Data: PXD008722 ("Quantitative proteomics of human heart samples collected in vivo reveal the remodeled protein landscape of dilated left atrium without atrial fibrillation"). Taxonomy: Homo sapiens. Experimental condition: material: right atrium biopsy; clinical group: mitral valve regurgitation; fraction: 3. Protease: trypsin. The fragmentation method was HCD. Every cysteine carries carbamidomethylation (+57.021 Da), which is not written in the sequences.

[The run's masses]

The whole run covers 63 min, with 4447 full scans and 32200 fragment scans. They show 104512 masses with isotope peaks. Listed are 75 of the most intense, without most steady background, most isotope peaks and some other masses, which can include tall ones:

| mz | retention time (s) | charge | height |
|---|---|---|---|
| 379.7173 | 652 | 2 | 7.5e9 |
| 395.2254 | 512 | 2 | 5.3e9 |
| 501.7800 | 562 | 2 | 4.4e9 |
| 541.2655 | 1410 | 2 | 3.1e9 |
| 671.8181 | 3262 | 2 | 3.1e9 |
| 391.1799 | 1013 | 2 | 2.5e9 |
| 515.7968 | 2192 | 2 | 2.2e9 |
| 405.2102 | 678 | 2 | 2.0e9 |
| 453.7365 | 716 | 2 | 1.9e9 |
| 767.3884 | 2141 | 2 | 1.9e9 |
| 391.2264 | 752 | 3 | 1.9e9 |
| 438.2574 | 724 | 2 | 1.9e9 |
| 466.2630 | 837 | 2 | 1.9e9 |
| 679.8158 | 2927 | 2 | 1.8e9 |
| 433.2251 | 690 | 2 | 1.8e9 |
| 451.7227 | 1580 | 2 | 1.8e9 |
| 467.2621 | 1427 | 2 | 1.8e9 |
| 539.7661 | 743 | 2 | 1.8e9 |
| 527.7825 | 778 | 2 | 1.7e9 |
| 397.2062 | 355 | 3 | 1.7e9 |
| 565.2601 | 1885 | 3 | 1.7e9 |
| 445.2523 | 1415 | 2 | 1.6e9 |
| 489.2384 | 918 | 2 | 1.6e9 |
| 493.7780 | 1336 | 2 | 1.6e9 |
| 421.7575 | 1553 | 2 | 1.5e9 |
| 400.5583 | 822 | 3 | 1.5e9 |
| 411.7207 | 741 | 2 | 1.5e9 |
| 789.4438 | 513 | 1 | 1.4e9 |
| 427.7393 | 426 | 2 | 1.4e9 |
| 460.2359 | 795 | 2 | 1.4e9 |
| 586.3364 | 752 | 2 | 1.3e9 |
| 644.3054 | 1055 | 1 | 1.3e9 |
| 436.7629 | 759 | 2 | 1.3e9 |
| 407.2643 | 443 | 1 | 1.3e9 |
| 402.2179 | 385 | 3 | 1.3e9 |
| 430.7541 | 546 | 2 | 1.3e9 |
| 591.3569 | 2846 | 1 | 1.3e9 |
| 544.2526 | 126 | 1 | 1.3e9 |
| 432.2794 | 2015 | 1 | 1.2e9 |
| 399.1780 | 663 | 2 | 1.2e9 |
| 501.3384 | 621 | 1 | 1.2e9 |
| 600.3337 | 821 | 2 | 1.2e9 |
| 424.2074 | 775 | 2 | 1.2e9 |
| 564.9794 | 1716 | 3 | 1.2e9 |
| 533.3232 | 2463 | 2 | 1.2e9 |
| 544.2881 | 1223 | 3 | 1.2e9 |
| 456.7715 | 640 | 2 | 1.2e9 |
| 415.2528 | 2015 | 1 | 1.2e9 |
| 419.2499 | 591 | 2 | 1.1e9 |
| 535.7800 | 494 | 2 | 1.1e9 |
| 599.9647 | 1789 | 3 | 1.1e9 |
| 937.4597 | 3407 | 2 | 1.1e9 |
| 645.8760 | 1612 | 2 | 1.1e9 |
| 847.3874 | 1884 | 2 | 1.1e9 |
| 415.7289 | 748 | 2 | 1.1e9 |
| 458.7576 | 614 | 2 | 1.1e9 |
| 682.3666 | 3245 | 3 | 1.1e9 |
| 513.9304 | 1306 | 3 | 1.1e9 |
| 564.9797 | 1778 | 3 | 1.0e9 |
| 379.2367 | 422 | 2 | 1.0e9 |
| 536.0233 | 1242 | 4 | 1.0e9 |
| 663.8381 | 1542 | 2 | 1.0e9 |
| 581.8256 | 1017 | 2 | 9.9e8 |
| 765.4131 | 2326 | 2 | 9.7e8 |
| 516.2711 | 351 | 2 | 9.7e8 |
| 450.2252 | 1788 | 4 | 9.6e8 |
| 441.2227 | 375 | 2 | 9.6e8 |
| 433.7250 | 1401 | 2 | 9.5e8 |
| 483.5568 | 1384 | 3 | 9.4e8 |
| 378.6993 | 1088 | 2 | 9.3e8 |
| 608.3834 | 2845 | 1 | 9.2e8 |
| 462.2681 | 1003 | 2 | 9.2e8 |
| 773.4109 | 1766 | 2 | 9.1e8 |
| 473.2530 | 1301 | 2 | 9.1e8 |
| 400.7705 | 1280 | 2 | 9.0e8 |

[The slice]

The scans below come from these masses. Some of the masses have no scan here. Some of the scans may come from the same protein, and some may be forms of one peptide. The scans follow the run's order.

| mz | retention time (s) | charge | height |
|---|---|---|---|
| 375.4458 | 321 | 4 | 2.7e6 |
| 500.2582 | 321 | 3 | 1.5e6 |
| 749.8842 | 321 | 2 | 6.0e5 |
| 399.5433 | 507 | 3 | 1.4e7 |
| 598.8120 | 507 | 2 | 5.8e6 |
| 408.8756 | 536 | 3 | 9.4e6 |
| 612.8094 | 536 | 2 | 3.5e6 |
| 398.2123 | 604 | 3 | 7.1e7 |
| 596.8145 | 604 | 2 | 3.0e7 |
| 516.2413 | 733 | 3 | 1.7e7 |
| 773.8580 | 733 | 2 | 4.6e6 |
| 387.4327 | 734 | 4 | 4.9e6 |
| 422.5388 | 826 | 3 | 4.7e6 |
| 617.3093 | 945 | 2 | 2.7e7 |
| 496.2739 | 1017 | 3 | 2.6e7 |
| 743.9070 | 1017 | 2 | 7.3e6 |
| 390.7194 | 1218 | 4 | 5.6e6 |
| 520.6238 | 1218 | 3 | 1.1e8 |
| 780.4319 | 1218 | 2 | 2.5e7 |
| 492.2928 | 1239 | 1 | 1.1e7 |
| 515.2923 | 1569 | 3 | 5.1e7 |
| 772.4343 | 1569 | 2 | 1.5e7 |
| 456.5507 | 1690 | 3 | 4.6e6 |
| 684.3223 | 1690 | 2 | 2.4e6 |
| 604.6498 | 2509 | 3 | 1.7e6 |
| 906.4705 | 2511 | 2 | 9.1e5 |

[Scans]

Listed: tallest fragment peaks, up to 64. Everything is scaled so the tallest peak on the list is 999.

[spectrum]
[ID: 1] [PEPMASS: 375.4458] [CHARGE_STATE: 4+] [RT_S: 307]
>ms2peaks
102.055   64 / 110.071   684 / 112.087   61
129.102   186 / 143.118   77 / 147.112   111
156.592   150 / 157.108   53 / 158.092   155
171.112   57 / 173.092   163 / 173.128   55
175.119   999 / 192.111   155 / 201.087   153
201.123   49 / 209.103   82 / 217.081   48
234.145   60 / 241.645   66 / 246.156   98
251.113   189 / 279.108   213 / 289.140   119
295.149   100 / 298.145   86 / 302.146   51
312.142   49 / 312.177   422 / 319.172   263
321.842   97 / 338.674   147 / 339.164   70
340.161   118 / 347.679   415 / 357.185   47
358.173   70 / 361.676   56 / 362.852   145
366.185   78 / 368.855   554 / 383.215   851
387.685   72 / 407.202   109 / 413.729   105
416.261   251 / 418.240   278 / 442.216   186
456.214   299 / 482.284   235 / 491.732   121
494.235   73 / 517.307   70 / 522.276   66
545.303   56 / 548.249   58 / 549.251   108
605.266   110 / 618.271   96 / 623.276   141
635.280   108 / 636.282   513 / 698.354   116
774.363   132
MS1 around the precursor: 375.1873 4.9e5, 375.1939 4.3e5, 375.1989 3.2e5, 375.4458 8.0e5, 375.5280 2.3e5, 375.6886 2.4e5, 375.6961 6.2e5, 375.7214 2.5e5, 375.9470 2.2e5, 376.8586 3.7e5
Peptide call: RVEHHDHAVVSGR
Reliability: 0.99
From: Apoptosis-inducing factor 1, mitochondrial (AIFM1, O95831)
Assignments:
* 175.119 = y1
* 319.172 = y3
* 418.240 = y4
* 517.307 = y5
* 522.276 = b4
* 774.363 = b6
* 387.685 = b6++
* 456.214 = b7++
* 491.732 = b8++
* 442.216 = b12+++
* 157.108 = y1-H2O
* 158.092 = y1-NH3
* 302.146 = y3-NH3
* 102.055 = Imm-E
* 110.071 = Imm-H
* 112.087 = Imm-R-NH3

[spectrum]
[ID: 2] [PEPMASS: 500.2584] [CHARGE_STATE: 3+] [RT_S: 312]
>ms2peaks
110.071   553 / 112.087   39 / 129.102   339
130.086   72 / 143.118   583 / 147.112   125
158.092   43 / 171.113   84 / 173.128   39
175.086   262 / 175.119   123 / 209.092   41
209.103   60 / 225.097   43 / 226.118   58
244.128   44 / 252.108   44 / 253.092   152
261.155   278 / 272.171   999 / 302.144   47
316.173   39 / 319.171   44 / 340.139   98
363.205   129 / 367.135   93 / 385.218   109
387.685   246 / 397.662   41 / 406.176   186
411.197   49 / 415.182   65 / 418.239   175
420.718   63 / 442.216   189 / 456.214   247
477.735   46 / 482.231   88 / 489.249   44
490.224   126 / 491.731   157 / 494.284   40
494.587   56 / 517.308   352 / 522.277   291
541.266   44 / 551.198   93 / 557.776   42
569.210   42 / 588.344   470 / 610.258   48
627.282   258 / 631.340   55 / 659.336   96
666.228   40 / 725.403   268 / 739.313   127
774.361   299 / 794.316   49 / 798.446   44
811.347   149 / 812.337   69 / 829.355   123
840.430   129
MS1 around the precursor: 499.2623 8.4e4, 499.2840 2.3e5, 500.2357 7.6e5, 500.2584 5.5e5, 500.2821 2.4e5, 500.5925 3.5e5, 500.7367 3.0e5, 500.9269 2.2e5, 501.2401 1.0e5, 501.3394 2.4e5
Same neutral mass as scan 1, at another charge and at about the same time. The peaks in common include that scan's b6, b6++, b7++, b8++, y1, y3, y4 and y5.
Peptide call: RVEHHDHAVVSGR
Reliability: 0.99
From: Apoptosis-inducing factor 1, mitochondrial (AIFM1, O95831)
Assignments:
* 175.119 = y1
* 319.171 = y3
* 418.239 = y4
* 517.308 = y5
* 588.344 = y6
* 725.403 = y7
* 363.205 = y7++
* 840.430 = y8
* 420.718 = y8++
* 489.249 = y9++
* 557.776 = y10++
* 385.218 = b3
* 522.277 = b4
* 659.336 = b5
* 774.361 = b6
* 387.685 = b6++
* 456.214 = b7++
* 491.731 = b8++
* 541.266 = b9++
* 158.092 = y1-NH3
* 302.144 = y3-NH3
* 494.284 = a4
* 631.340 = a5
* 494.587 = precursor-NH3+++
* 143.118 = internal-AV-CO
* 171.113 = internal-AV
* 209.103 = internal-HA
* 225.097 = internal-HD-CO
* 226.118 = internal-VSG-H2O
* 244.128 = internal-VSG
* 253.092 = internal-HD
* 110.071 = Imm-H
* 112.087 = Imm-R-NH3

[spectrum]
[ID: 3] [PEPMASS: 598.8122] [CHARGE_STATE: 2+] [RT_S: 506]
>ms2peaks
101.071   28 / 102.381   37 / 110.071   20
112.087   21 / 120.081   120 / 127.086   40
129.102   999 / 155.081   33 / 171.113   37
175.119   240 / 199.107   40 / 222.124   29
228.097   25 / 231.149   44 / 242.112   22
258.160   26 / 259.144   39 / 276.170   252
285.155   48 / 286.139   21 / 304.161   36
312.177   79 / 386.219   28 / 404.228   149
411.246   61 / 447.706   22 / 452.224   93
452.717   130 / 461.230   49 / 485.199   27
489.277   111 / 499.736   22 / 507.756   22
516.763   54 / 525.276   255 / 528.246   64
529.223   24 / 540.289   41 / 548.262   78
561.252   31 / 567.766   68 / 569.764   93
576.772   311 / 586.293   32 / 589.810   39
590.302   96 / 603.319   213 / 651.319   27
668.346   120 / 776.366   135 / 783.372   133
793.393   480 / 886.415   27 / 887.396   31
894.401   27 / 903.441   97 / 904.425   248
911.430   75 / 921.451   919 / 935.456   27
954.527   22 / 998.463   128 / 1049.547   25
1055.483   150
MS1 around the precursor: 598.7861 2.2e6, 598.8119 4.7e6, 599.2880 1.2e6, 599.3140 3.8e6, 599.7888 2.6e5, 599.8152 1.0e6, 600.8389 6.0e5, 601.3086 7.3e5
Peptide call: FKQW(+3.99)NGKER
Reliability: 0.90
From: Apoptosis-inducing factor 1, mitochondrial (AIFM1, O95831)
Assignments:
* 175.119 = y1
* 304.161 = y2
* 489.277 = y4
* 603.319 = y5
* 793.393 = y6
* 921.451 = y7
* 461.230 = y7++
* 1049.547 = y8
* 525.276 = y8++
* 276.170 = b2
* 404.228 = b3
* 586.293 = y5-NH3
* 776.366 = y6-NH3
* 903.441 = y7-H2O
* 904.425 = y7-NH3
* 452.224 = y7-H2O++
* 452.717 = y7-NH3++
* 516.763 = y8-NH3++
* 258.160 = b2-H2O
* 259.144 = b2-NH3
* 386.219 = b3-H2O
* 589.810 = precursor-H2O++
* 590.302 = precursor-NH3++
* 101.071 = Imm-Q
* 112.087 = Imm-R-NH3
* 120.081 = Imm-F

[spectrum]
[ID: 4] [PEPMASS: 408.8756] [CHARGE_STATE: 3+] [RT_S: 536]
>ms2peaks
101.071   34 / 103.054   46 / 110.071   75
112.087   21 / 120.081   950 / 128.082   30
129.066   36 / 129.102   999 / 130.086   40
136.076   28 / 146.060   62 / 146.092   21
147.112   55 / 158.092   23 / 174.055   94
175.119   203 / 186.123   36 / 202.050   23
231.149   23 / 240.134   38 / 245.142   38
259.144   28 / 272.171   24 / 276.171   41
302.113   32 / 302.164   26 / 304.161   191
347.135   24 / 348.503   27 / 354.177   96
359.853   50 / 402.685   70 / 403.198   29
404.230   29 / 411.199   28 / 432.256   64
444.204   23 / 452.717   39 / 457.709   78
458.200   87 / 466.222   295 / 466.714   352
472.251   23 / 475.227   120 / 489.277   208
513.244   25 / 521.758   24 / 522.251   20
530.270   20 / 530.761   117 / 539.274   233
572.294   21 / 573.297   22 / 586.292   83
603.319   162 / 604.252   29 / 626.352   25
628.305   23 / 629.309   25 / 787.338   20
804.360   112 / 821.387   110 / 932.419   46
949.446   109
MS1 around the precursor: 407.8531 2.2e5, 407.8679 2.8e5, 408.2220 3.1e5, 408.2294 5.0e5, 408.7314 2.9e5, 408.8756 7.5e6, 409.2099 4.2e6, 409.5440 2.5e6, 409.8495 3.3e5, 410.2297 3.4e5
Compared with scan 3, this peptide measures about 28.00 Da heavier. Shared peaks include that scan's b2, b3, y1, y2, y4 and y5. Moved by the same mass, divided by the ion's charge: scan 3's y6 to 821.387, y7 to 949.446, y7++ to 475.227, y8++ to 539.274.
Peptide call: FKQW(+31.99)NGKER
Reliability: 0.90
From: Apoptosis-inducing factor 1, mitochondrial (AIFM1, O95831)
Assignments:
* 175.119 = y1
* 304.161 = y2
* 432.256 = y3
* 489.277 = y4
* 245.142 = y4++
* 603.319 = y5
* 302.164 = y5++
* 821.387 = y6
* 411.199 = y6++
* 949.446 = y7
* 475.227 = y7++
* 539.274 = y8++
* 359.853 = y8+++
* 276.171 = b2
* 404.230 = b3
* 158.092 = y1-NH3
* 472.251 = y4-NH3
* 586.292 = y5-NH3
* 804.360 = y6-NH3
* 402.685 = y6-NH3++
* 932.419 = y7-NH3
* 466.222 = y7-H2O++
* 466.714 = y7-NH3++
* 530.270 = y8-H2O++
* 530.761 = y8-NH3++
* 259.144 = b2-NH3
* 452.717 = b7-NH3++
* 403.198 = precursor-NH3+++
* 186.123 = internal-GK
* 347.135 = internal-QW(+31.99)
* 101.071 = Imm-Q
* 112.087 = Imm-R-NH3
* 120.081 = Imm-F

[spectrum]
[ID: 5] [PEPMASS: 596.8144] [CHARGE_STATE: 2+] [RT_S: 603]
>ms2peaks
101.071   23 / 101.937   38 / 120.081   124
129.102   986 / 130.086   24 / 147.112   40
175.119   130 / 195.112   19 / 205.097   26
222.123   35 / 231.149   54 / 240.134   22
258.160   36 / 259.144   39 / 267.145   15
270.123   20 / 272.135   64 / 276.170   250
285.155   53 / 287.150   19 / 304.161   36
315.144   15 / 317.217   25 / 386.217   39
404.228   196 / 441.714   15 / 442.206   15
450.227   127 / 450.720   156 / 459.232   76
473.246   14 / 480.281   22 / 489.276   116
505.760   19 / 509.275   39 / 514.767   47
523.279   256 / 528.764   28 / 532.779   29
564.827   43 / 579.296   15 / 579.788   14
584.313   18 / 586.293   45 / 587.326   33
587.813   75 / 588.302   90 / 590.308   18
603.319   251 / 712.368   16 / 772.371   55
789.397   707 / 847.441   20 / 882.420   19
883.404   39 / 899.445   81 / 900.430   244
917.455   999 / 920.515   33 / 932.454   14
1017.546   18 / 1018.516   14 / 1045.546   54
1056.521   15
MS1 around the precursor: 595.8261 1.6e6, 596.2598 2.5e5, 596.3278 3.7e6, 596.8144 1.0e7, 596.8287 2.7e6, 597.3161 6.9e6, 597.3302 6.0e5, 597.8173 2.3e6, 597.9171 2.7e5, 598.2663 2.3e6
Relative to scan 3, the neutral mass is about 4.00 Da lighter. Recurring here: scan 3's b2, b3, y1, y2, y4 and y5. Moved by the same mass, divided by the ion's charge: scan 3's y6 to 789.397, y7 to 917.455, y7++ to 459.232, y8 to 1045.546, y8++ to 523.279.
Peptide call: FKQWNGKER
Reliability: 0.99
From: Apoptosis-inducing factor 1, mitochondrial (AIFM1, O95831)
Assignments:
* 175.119 = y1
* 304.161 = y2
* 489.276 = y4
* 603.319 = y5
* 789.397 = y6
* 917.455 = y7
* 459.232 = y7++
* 1045.546 = y8
* 523.279 = y8++
* 276.170 = b2
* 404.228 = b3
* 590.308 = b4
* 1018.516 = b8
* 586.293 = y5-NH3
* 772.371 = y6-NH3
* 899.445 = y7-H2O
* 900.430 = y7-NH3
* 450.227 = y7-H2O++
* 450.720 = y7-NH3++
* 514.767 = y8-NH3++
* 258.160 = b2-H2O
* 259.144 = b2-NH3
* 386.217 = b3-H2O
* 587.813 = precursor-H2O++
* 588.302 = precursor-NH3++
* 287.150 = internal-QW-CO
* 315.144 = internal-QW
* 101.071 = Imm-Q
* 120.081 = Imm-F

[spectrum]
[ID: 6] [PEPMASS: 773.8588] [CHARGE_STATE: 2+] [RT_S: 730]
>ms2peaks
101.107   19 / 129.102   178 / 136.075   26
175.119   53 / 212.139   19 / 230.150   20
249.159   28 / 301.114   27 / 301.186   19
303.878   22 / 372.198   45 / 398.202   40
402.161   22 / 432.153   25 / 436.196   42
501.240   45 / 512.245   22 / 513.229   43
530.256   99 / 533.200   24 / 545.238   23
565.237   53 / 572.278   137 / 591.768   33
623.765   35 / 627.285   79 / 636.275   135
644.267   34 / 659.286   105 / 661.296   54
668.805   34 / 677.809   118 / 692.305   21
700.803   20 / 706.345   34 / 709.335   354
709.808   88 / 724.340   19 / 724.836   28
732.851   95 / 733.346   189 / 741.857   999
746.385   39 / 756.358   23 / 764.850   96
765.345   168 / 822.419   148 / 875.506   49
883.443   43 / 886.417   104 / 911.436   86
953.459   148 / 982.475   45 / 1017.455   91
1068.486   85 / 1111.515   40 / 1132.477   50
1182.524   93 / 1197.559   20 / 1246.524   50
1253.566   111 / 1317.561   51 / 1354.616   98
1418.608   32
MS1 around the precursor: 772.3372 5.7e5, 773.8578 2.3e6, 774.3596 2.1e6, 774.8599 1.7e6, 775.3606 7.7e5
Peptide call: KTANDMIHAENM(+15.99)R
Reliability: 0.99
From: Moesin (MSN, P26038)
Assignments:
* 175.119 = y1
* 436.196 = y3
* 565.237 = y4
* 636.275 = y5
* 886.417 = y7
* 1017.455 = y8
* 1132.477 = y9
* 1246.524 = y10
* 623.765 = y10++
* 1317.561 = y11
* 659.286 = y11++
* 1418.608 = y12
* 709.808 = y12++
* 230.150 = b2
* 301.186 = b3
* 530.256 = b5
* 661.296 = b6
* 911.436 = b8
* 982.475 = b9
* 1111.515 = b10
* 372.198 = y3-CH4SO
* 501.240 = y4-CH4SO
* 572.278 = y5-CH4SO
* 709.335 = y6-CH4SO
* 822.419 = y7-CH4SO
* 953.459 = y8-CH4SO
* 1068.486 = y9-CH4SO
* 1182.524 = y10-CH4SO
* 591.768 = y10-CH4SO++
* 1253.566 = y11-CH4SO
* 627.285 = y11-CH4SO++
* 1354.616 = y12-CH4SO
* 677.809 = y12-CH4SO++
* 700.803 = y12-H2O++
* 212.139 = b2-H2O
* 398.202 = b4-NH3
* 512.245 = b5-H2O
* 513.229 = b5-NH3
* 644.267 = b6-NH3
* 101.107 = a1
* 883.443 = a8
* 741.857 = precursor-CH4SO++
* 764.850 = precursor-H2O++
* 765.345 = precursor-NH3++
* 301.114 = internal-AND
* 402.161 = internal-TAND
* 432.153 = internal-ANDM

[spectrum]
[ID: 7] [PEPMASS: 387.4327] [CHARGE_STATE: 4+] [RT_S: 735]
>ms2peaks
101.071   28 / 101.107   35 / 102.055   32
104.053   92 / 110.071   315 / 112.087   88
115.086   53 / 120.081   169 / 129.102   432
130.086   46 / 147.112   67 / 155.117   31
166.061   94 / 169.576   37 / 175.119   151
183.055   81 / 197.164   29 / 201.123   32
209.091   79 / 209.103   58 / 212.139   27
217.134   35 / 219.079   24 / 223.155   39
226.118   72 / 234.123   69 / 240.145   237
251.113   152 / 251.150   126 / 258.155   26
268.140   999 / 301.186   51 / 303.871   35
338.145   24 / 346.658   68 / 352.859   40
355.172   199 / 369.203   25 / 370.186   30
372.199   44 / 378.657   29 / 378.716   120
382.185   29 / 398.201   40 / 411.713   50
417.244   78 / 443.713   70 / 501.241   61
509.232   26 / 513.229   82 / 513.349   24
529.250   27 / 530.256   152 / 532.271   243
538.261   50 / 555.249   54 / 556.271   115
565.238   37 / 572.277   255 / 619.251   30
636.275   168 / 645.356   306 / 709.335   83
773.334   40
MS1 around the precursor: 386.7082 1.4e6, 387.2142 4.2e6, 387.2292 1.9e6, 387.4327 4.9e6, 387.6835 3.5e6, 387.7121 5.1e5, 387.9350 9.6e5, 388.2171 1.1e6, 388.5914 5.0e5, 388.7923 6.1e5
The same neutral mass as scan 6, in a different charge state and at about the same time. Shared peaks include scan 6's b3, b5, y1, y4 and y5.
Peptide call: KTANDMIHAENM(+15.99)R
Reliability: 0.99
From: Moesin (MSN, P26038)
Assignments:
* 175.119 = y1
* 565.238 = y4
* 636.275 = y5
* 773.334 = y6
* 443.713 = y7++
* 509.232 = y8++
* 301.186 = b3
* 530.256 = b5
* 258.155 = y2-CH4SO
* 372.199 = y3-CH4SO
* 501.241 = y4-CH4SO
* 572.277 = y5-CH4SO
* 619.251 = y5-NH3
* 709.335 = y6-CH4SO
* 378.657 = y6-NH3++
* 411.713 = y7-CH4SO++
* 212.139 = b2-H2O
* 398.201 = b4-NH3
* 513.229 = b5-NH3
* 101.107 = a1
* 338.145 = internal-HAE
* 102.055 = Imm-E
* 104.053 = Imm-M
* 110.071 = Imm-H
* 112.087 = Imm-R-NH3

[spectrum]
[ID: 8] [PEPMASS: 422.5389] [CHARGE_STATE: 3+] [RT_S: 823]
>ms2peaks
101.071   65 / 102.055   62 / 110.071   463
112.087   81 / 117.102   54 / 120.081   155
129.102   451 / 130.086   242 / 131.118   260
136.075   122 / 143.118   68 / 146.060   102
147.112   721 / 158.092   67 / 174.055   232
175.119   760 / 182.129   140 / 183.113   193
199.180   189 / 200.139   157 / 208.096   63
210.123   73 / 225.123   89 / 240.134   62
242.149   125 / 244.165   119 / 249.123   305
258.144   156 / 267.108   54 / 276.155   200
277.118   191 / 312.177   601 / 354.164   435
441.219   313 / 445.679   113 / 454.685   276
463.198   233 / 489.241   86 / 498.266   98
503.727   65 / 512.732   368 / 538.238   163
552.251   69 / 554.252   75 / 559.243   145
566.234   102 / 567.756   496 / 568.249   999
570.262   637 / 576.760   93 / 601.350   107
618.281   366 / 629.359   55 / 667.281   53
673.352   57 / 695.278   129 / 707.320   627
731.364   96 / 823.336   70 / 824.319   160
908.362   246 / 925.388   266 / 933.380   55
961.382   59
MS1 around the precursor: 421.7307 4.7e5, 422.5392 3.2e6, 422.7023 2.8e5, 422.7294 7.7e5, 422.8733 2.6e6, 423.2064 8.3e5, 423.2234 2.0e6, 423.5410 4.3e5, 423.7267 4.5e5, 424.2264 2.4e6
Peptide call: IQVW(+31.99)HEEHR
Reliability: 0.90
From: Moesin (MSN, P26038)
Assignments:
* 175.119 = y1
* 312.177 = y2
* 441.219 = y3
* 570.262 = y4
* 707.320 = y5
* 354.164 = y5++
* 925.388 = y6
* 463.198 = y6++
* 512.732 = y7++
* 576.760 = y8++
* 242.149 = b2
* 158.092 = y1-NH3
* 552.251 = y4-H2O
* 277.118 = y4-NH3++
* 908.362 = y6-NH3
* 454.685 = y6-NH3++
* 503.727 = y7-H2O++
* 567.756 = y8-H2O++
* 568.249 = y8-NH3++
* 225.123 = b2-NH3
* 267.108 = internal-HE
* 101.071 = Imm-Q
* 102.055 = Imm-E
* 110.071 = Imm-H
* 112.087 = Imm-R-NH3

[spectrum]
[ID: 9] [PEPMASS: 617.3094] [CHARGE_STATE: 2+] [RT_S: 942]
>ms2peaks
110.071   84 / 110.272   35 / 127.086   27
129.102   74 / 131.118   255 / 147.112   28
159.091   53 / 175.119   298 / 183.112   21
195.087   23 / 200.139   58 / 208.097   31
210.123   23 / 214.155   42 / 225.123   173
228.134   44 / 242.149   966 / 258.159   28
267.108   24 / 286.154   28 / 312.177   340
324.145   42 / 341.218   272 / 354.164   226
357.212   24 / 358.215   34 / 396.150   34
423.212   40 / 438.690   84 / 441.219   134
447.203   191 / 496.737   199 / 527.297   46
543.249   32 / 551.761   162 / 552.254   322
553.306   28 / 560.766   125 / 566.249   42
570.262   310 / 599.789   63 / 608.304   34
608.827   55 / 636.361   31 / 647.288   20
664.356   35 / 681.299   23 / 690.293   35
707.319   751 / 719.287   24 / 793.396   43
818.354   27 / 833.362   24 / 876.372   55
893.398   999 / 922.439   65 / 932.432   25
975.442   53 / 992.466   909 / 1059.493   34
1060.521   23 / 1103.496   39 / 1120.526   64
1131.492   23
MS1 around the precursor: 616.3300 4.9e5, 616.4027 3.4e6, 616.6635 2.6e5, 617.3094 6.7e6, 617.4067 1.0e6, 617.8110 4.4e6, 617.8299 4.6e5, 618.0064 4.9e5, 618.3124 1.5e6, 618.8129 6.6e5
Against scan 8, the neutral mass is about 31.99 Da lighter. The peaks in common include that scan's b2, y1, y2, y3, y4, y5 and y5++. Moved by the same mass, divided by the ion's charge: scan 8's y6 to 893.398, y6++ to 447.203, y7++ to 496.737, y8++ to 560.766.
Peptide call: IQVWHEEHR
Reliability: 0.99
From: Moesin (MSN, P26038)
Assignments:
* 175.119 = y1
* 312.177 = y2
* 441.219 = y3
* 570.262 = y4
* 707.319 = y5
* 354.164 = y5++
* 893.398 = y6
* 447.203 = y6++
* 992.466 = y7
* 496.737 = y7++
* 1120.526 = y8
* 560.766 = y8++
* 242.149 = b2
* 341.218 = b3
* 527.297 = b4
* 664.356 = b5
* 793.396 = b6
* 922.439 = b7
* 1059.493 = b8
* 423.212 = y3-H2O
* 552.254 = y4-H2O
* 690.293 = y5-NH3
* 876.372 = y6-NH3
* 438.690 = y6-NH3++
* 975.442 = y7-NH3
* 1103.496 = y8-NH3
* 551.761 = y8-H2O++
* 225.123 = b2-NH3
* 214.155 = a2
* 636.361 = a5
* 608.304 = precursor-H2O++
* 200.139 = internal-QV-CO
* 228.134 = internal-QV
* 258.159 = internal-VW-CO
* 267.108 = internal-HE
* 286.154 = internal-VW
* 324.145 = internal-WH
* 396.150 = internal-HEE
* 110.071 = Imm-H
* 159.091 = Imm-W

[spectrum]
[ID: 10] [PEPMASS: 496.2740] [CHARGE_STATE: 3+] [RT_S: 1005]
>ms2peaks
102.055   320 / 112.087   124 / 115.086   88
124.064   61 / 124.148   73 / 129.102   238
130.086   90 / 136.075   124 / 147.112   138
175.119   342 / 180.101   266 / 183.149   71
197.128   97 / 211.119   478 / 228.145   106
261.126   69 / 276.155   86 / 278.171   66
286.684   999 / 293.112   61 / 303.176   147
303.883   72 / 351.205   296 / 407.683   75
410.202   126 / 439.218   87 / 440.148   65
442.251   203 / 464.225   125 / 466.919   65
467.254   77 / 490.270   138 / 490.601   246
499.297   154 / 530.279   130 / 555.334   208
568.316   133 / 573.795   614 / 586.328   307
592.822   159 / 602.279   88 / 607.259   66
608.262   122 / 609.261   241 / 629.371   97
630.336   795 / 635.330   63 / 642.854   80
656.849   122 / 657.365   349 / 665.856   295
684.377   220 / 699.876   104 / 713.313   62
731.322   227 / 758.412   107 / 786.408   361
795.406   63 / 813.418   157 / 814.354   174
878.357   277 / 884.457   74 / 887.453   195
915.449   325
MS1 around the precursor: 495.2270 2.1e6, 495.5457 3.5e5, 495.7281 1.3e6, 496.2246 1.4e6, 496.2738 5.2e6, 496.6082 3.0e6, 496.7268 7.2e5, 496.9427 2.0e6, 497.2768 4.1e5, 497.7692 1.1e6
Peptide call: ARISASAEELRQR
Reliability: 0.99
From: Apolipoprotein A-IV (APOA4, P06727)
Assignments:
* 175.119 = y1
* 303.176 = y2
* 286.684 = y4++
* 351.205 = y5++
* 530.279 = y9++
* 573.795 = y10++
* 630.336 = y11++
* 228.145 = b2
* 499.297 = b5
* 586.328 = b6
* 657.365 = b7
* 786.408 = b8
* 915.449 = b9
* 592.822 = b11++
* 656.849 = b12++
* 442.251 = y3-NH3
* 555.334 = y4-NH3
* 278.171 = y4-NH3++
* 684.377 = y5-NH3
* 813.418 = y6-NH3
* 884.457 = y7-NH3
* 699.876 = y12-NH3++
* 211.119 = b2-NH3
* 568.316 = b6-H2O
* 629.371 = a7
* 758.412 = a8
* 887.453 = a9
* 490.270 = precursor-H2O+++
* 490.601 = precursor-NH3+++
* 102.055 = Imm-E
* 112.087 = Imm-R-NH3

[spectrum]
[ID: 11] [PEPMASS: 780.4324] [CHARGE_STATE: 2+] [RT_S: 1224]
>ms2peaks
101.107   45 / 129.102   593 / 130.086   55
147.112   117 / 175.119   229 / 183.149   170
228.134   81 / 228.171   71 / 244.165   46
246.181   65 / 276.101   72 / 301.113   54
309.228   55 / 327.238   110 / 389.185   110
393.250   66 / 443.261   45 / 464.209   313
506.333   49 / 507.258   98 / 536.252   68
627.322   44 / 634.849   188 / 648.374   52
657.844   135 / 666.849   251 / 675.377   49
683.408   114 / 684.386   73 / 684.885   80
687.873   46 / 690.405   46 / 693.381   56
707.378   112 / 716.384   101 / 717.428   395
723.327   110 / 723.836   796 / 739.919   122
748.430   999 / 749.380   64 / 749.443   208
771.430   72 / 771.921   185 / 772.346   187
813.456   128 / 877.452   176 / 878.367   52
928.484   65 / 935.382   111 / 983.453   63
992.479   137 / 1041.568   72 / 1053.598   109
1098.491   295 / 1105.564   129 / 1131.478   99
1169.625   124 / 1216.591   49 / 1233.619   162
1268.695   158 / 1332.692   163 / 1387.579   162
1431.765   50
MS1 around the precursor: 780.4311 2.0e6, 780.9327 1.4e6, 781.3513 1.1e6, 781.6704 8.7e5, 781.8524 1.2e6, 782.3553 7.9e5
Peptide call: KVVQLDVRDNM(+15.99)VK
Reliability: 0.99
From: Apoptosis-inducing factor 1, mitochondrial (AIFM1, O95831)
Assignments:
* 147.112 = y1
* 246.181 = y2
* 507.258 = y4
* 877.452 = y7
* 992.479 = y8
* 1105.564 = y9
* 1233.619 = y10
* 1332.692 = y11
* 666.849 = y11++
* 1431.765 = y12
* 716.384 = y12++
* 228.171 = b2
* 327.238 = b3
* 683.408 = b6
* 1053.598 = b9
* 657.844 = b11++
* 707.378 = b12++
* 129.102 = y1-H2O
* 130.086 = y1-NH3
* 443.261 = y4-CH4SO
* 813.456 = y7-CH4SO
* 928.484 = y8-CH4SO
* 1041.568 = y9-CH4SO
* 1169.625 = y10-CH4SO
* 1216.591 = y10-NH3
* 1268.695 = y11-CH4SO
* 634.849 = y11-CH4SO++
* 684.386 = y12-CH4SO++
* 309.228 = b3-H2O
* 101.107 = a1
* 748.430 = precursor-CH4SO++
* 771.430 = precursor-H2O++
* 771.921 = precursor-NH3++
* 684.885 = y12-CH4SO++ M+1

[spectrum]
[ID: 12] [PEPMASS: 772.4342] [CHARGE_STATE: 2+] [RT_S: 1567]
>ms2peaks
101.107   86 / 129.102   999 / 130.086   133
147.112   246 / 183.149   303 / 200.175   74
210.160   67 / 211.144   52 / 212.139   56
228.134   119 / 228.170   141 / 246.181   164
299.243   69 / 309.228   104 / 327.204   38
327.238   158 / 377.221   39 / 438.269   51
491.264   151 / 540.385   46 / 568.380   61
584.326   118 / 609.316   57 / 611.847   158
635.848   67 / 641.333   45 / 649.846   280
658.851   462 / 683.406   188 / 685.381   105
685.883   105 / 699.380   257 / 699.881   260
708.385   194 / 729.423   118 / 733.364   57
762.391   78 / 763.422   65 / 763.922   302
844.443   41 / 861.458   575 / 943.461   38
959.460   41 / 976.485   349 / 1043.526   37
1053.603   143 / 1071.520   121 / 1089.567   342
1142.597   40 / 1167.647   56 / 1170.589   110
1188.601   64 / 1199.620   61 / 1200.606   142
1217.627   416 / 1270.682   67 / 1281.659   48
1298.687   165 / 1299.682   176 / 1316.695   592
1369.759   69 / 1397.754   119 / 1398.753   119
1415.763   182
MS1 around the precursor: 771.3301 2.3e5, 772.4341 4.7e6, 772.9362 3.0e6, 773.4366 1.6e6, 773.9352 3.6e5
Compared with scan 11, the neutral mass is about 16.00 Da lighter. Recurring here: that scan's b2, b3, b6, b9, y1 and y2. Shifted by that mass, divided by the ion's charge: scan 11's b11++ to 649.846, b12++ to 699.380, y4 to 491.264, y7 to 861.458, y8 to 976.485.
Peptide call: KVVQLDVRDNMVK
Reliability: 0.99
From: Apoptosis-inducing factor 1, mitochondrial (AIFM1, O95831)
Assignments:
* 147.112 = y1
* 246.181 = y2
* 377.221 = y3
* 491.264 = y4
* 762.391 = y6
* 861.458 = y7
* 976.485 = y8
* 1089.567 = y9
* 1217.627 = y10
* 609.316 = y10++
* 1316.695 = y11
* 658.851 = y11++
* 1415.763 = y12
* 708.385 = y12++
* 228.170 = b2
* 327.238 = b3
* 568.380 = b5
* 683.406 = b6
* 1053.603 = b9
* 1167.647 = b10
* 584.326 = b10++
* 1298.687 = b11
* 649.846 = b11++
* 1397.754 = b12
* 699.380 = b12++
* 129.102 = y1-H2O
* 130.086 = y1-NH3
* 959.460 = y8-NH3
* 1199.620 = y10-H2O
* 1200.606 = y10-NH3
* 210.160 = b2-H2O
* 211.144 = b2-NH3
* 309.228 = b3-H2O
* 438.269 = b4-NH3
* 1281.659 = b11-NH3
* 641.333 = b11-NH3++
* 101.107 = a1
* 200.175 = a2
* 299.243 = a3
* 540.385 = a5
* 1270.682 = a11
* 1369.759 = a12
* 763.422 = precursor-H2O++
* 763.922 = precursor-NH3++
* 228.134 = internal-VQ
* 327.204 = internal-VVQ
* 699.881 = b12++ M+1
* 1299.682 = b11 M+1
* 1398.753 = b12 M+1

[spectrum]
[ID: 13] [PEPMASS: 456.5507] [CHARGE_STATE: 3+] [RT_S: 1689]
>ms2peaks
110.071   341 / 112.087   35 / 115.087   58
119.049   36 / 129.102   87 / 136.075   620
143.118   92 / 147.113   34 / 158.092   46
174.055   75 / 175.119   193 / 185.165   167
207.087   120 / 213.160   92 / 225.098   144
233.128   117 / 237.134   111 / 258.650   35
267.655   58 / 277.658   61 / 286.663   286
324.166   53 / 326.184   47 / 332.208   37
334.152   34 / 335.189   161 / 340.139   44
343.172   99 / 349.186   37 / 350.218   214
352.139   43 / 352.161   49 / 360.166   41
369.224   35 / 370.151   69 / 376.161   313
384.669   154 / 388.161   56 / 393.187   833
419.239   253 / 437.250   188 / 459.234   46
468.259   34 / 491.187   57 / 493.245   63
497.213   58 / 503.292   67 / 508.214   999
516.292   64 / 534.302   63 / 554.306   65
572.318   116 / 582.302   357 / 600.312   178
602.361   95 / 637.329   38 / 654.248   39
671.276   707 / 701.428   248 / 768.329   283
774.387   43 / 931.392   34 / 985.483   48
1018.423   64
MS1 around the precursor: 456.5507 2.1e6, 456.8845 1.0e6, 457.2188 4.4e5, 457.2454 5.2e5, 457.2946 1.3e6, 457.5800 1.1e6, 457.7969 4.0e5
Peptide call: LVHSYPYDW(+31.99)R
Reliability: 0.90
From: Isoleucine--tRNA ligase, mitochondrial (IARS2, Q9NSE4)
Assignments:
* 175.119 = y1
* 393.187 = y2
* 508.214 = y3
* 671.276 = y4
* 768.329 = y5
* 384.669 = y5++
* 931.392 = y6
* 1018.423 = y7
* 213.160 = b2
* 350.218 = b3
* 437.250 = b4
* 600.312 = b5
* 349.186 = b6++
* 158.092 = y1-NH3
* 376.161 = y2-NH3
* 491.187 = y3-NH3
* 654.248 = y4-NH3
* 332.208 = b3-H2O
* 419.239 = b4-H2O
* 582.302 = b5-H2O
* 185.165 = a2
* 572.318 = a5
* 207.087 = internal-HS-H2O
* 225.098 = internal-HS
* 237.134 = internal-VH
* 324.166 = internal-VHS
* 370.151 = internal-HSY-H2O
* 388.161 = internal-HSY
* 110.071 = Imm-H
* 112.087 = Imm-R-NH3
* 136.075 = Imm-Y

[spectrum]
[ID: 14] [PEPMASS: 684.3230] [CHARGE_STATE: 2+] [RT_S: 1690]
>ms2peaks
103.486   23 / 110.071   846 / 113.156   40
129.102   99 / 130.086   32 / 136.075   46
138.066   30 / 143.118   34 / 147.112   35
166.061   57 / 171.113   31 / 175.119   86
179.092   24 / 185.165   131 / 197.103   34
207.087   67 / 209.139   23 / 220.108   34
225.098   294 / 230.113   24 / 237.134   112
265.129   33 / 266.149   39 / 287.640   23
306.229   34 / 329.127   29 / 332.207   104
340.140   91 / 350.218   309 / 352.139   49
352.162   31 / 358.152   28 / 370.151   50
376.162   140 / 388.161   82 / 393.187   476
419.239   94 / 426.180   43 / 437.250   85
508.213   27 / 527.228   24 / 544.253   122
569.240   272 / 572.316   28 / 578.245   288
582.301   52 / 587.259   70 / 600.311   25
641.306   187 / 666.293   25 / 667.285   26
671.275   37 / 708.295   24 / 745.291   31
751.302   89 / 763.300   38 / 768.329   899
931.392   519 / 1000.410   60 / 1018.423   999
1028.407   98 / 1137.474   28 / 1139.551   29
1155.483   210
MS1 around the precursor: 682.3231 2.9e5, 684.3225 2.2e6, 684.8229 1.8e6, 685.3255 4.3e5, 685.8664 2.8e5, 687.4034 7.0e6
The same neutral mass as scan 13, at another charge and at about the same time. Recurring here: scan 13's b5, y1, y2, y3, y4, y5, y6 and y7.
Peptide call: LVHSYPYDW(+31.99)R
Reliability: 0.90
From: Isoleucine--tRNA ligase, mitochondrial (IARS2, Q9NSE4)
Assignments:
* 175.119 = y1
* 393.187 = y2
* 508.213 = y3
* 671.275 = y4
* 768.329 = y5
* 931.392 = y6
* 1018.423 = y7
* 1155.483 = y8
* 578.245 = y8++
* 350.218 = b3
* 437.250 = b4
* 600.311 = b5
* 376.162 = y2-NH3
* 751.302 = y5-NH3
* 1000.410 = y7-H2O
* 1137.474 = y8-H2O
* 569.240 = y8-H2O++
* 332.207 = b3-H2O
* 419.239 = b4-H2O
* 582.301 = b5-H2O
* 185.165 = a2
* 572.316 = a5
* 197.103 = internal-HS-CO
* 207.087 = internal-HS-H2O
* 209.139 = internal-VH-CO
* 225.098 = internal-HS
* 237.134 = internal-VH
* 370.151 = internal-HSY-H2O
* 388.161 = internal-HSY
* 110.071 = Imm-H
* 136.075 = Imm-Y

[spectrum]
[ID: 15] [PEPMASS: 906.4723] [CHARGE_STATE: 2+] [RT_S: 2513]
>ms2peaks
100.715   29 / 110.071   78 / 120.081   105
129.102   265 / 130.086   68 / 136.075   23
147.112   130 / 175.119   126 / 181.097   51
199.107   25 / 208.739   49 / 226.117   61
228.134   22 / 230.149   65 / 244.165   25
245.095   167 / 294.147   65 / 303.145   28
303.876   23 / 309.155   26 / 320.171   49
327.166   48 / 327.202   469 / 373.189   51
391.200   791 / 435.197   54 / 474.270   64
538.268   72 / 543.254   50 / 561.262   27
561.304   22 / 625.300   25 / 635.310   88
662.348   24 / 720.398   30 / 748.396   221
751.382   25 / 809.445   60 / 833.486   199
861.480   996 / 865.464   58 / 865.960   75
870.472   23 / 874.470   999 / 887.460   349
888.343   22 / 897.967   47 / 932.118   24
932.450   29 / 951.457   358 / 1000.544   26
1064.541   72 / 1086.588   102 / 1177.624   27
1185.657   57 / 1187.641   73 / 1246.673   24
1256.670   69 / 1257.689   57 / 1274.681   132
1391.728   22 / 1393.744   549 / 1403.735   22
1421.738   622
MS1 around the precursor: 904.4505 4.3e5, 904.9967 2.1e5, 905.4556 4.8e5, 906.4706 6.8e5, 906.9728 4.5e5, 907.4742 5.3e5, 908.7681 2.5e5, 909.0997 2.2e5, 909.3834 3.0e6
Peptide call: YRDTVLLPQTSFPM(+15.99)K
Reliability: 0.99
From: Isoleucine--tRNA ligase, mitochondrial (IARS2, Q9NSE4)
Assignments:
* 147.112 = y1
* 294.147 = y2
* 391.200 = y3
* 538.268 = y4
* 625.300 = y5
* 951.457 = y8
* 1064.541 = y9
* 1177.624 = y10
* 320.171 = b2
* 435.197 = b3
* 635.310 = b5
* 748.396 = b6
* 861.480 = b7
* 1086.588 = b9
* 1187.641 = b10
* 1421.738 = b12
* 129.102 = y1-H2O
* 130.086 = y1-NH3
* 230.149 = y2-CH4SO
* 327.202 = y3-CH4SO
* 373.189 = y3-H2O
* 474.270 = y4-CH4SO
* 561.304 = y5-CH4SO
* 662.348 = y6-CH4SO
* 887.460 = y8-CH4SO
* 1000.544 = y9-CH4SO
* 303.145 = b2-NH3
* 1256.670 = b11-H2O
* 1403.735 = b12-H2O
* 751.382 = b13-NH3++
* 720.398 = a6
* 833.486 = a7
* 1393.744 = a12
* 874.470 = precursor-CH4SO++
* 226.117 = internal-PQ
* 245.095 = internal-PM(+15.99)
* 309.155 = internal-PQT-H2O
* 327.166 = internal-PQT
* 561.262 = internal-PQTSF
* 120.081 = Imm-F
* 136.075 = Imm-Y

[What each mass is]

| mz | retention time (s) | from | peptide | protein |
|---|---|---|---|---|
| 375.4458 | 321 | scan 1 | RVEHHDHAVVSGR | AIFM1 |
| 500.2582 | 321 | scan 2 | RVEHHDHAVVSGR | AIFM1 |
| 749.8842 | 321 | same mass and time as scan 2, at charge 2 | RVEHHDHAVVSGR | AIFM1 |
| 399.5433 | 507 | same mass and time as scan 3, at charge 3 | FKQW(+3.99)NGKER | AIFM1 |
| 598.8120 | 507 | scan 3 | FKQW(+3.99)NGKER | AIFM1 |
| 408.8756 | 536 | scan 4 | FKQW(+31.99)NGKER | AIFM1 |
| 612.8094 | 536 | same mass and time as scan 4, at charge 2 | FKQW(+31.99)NGKER | AIFM1 |
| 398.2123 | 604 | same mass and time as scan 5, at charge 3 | FKQWNGKER | AIFM1 |
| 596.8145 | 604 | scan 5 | FKQWNGKER | AIFM1 |
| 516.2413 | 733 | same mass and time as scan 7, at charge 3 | KTANDMIHAENM(+15.99)R | MSN |
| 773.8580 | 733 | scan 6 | KTANDMIHAENM(+15.99)R | MSN |
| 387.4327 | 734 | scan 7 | KTANDMIHAENM(+15.99)R | MSN |
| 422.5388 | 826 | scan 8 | IQVW(+31.99)HEEHR | MSN |
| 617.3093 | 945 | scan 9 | IQVWHEEHR | MSN |
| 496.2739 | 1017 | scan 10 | ARISASAEELRQR | APOA4 |
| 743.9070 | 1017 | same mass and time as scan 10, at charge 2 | ARISASAEELRQR | APOA4 |
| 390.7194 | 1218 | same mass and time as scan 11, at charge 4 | KVVQLDVRDNM(+15.99)VK | AIFM1 |
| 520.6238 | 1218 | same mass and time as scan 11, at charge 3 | KVVQLDVRDNM(+15.99)VK | AIFM1 |
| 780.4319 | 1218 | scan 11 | KVVQLDVRDNM(+15.99)VK | AIFM1 |
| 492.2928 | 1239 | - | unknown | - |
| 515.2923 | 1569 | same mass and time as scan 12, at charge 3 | KVVQLDVRDNMVK | AIFM1 |
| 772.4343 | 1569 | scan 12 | KVVQLDVRDNMVK | AIFM1 |
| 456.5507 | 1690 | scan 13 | LVHSYPYDW(+31.99)R | IARS2 |
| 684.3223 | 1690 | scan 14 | LVHSYPYDW(+31.99)R | IARS2 |
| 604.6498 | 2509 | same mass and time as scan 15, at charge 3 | YRDTVLLPQTSFPM(+15.99)K | IARS2 |
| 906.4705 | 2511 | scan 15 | YRDTVLLPQTSFPM(+15.99)K | IARS2 |

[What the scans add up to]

- Scans 1, 2, 3, 4, 5, 11 and 12: 3 peptides of Apoptosis-inducing factor 1, mitochondrial (AIFM1, O95831). These scans cover residues 193-201, 232-244 and 451-463 of its 613 residues.
- Scans 6, 7, 8 and 9: 2 peptides of Moesin (MSN, P26038). These scans cover residues 172-180 and 538-550 of its 577 residues.
- Scans 13, 14 and 15: 2 peptides of Isoleucine--tRNA ligase, mitochondrial (IARS2, Q9NSE4). These scans cover residues 60-74 and 459-468 of its 1012 residues.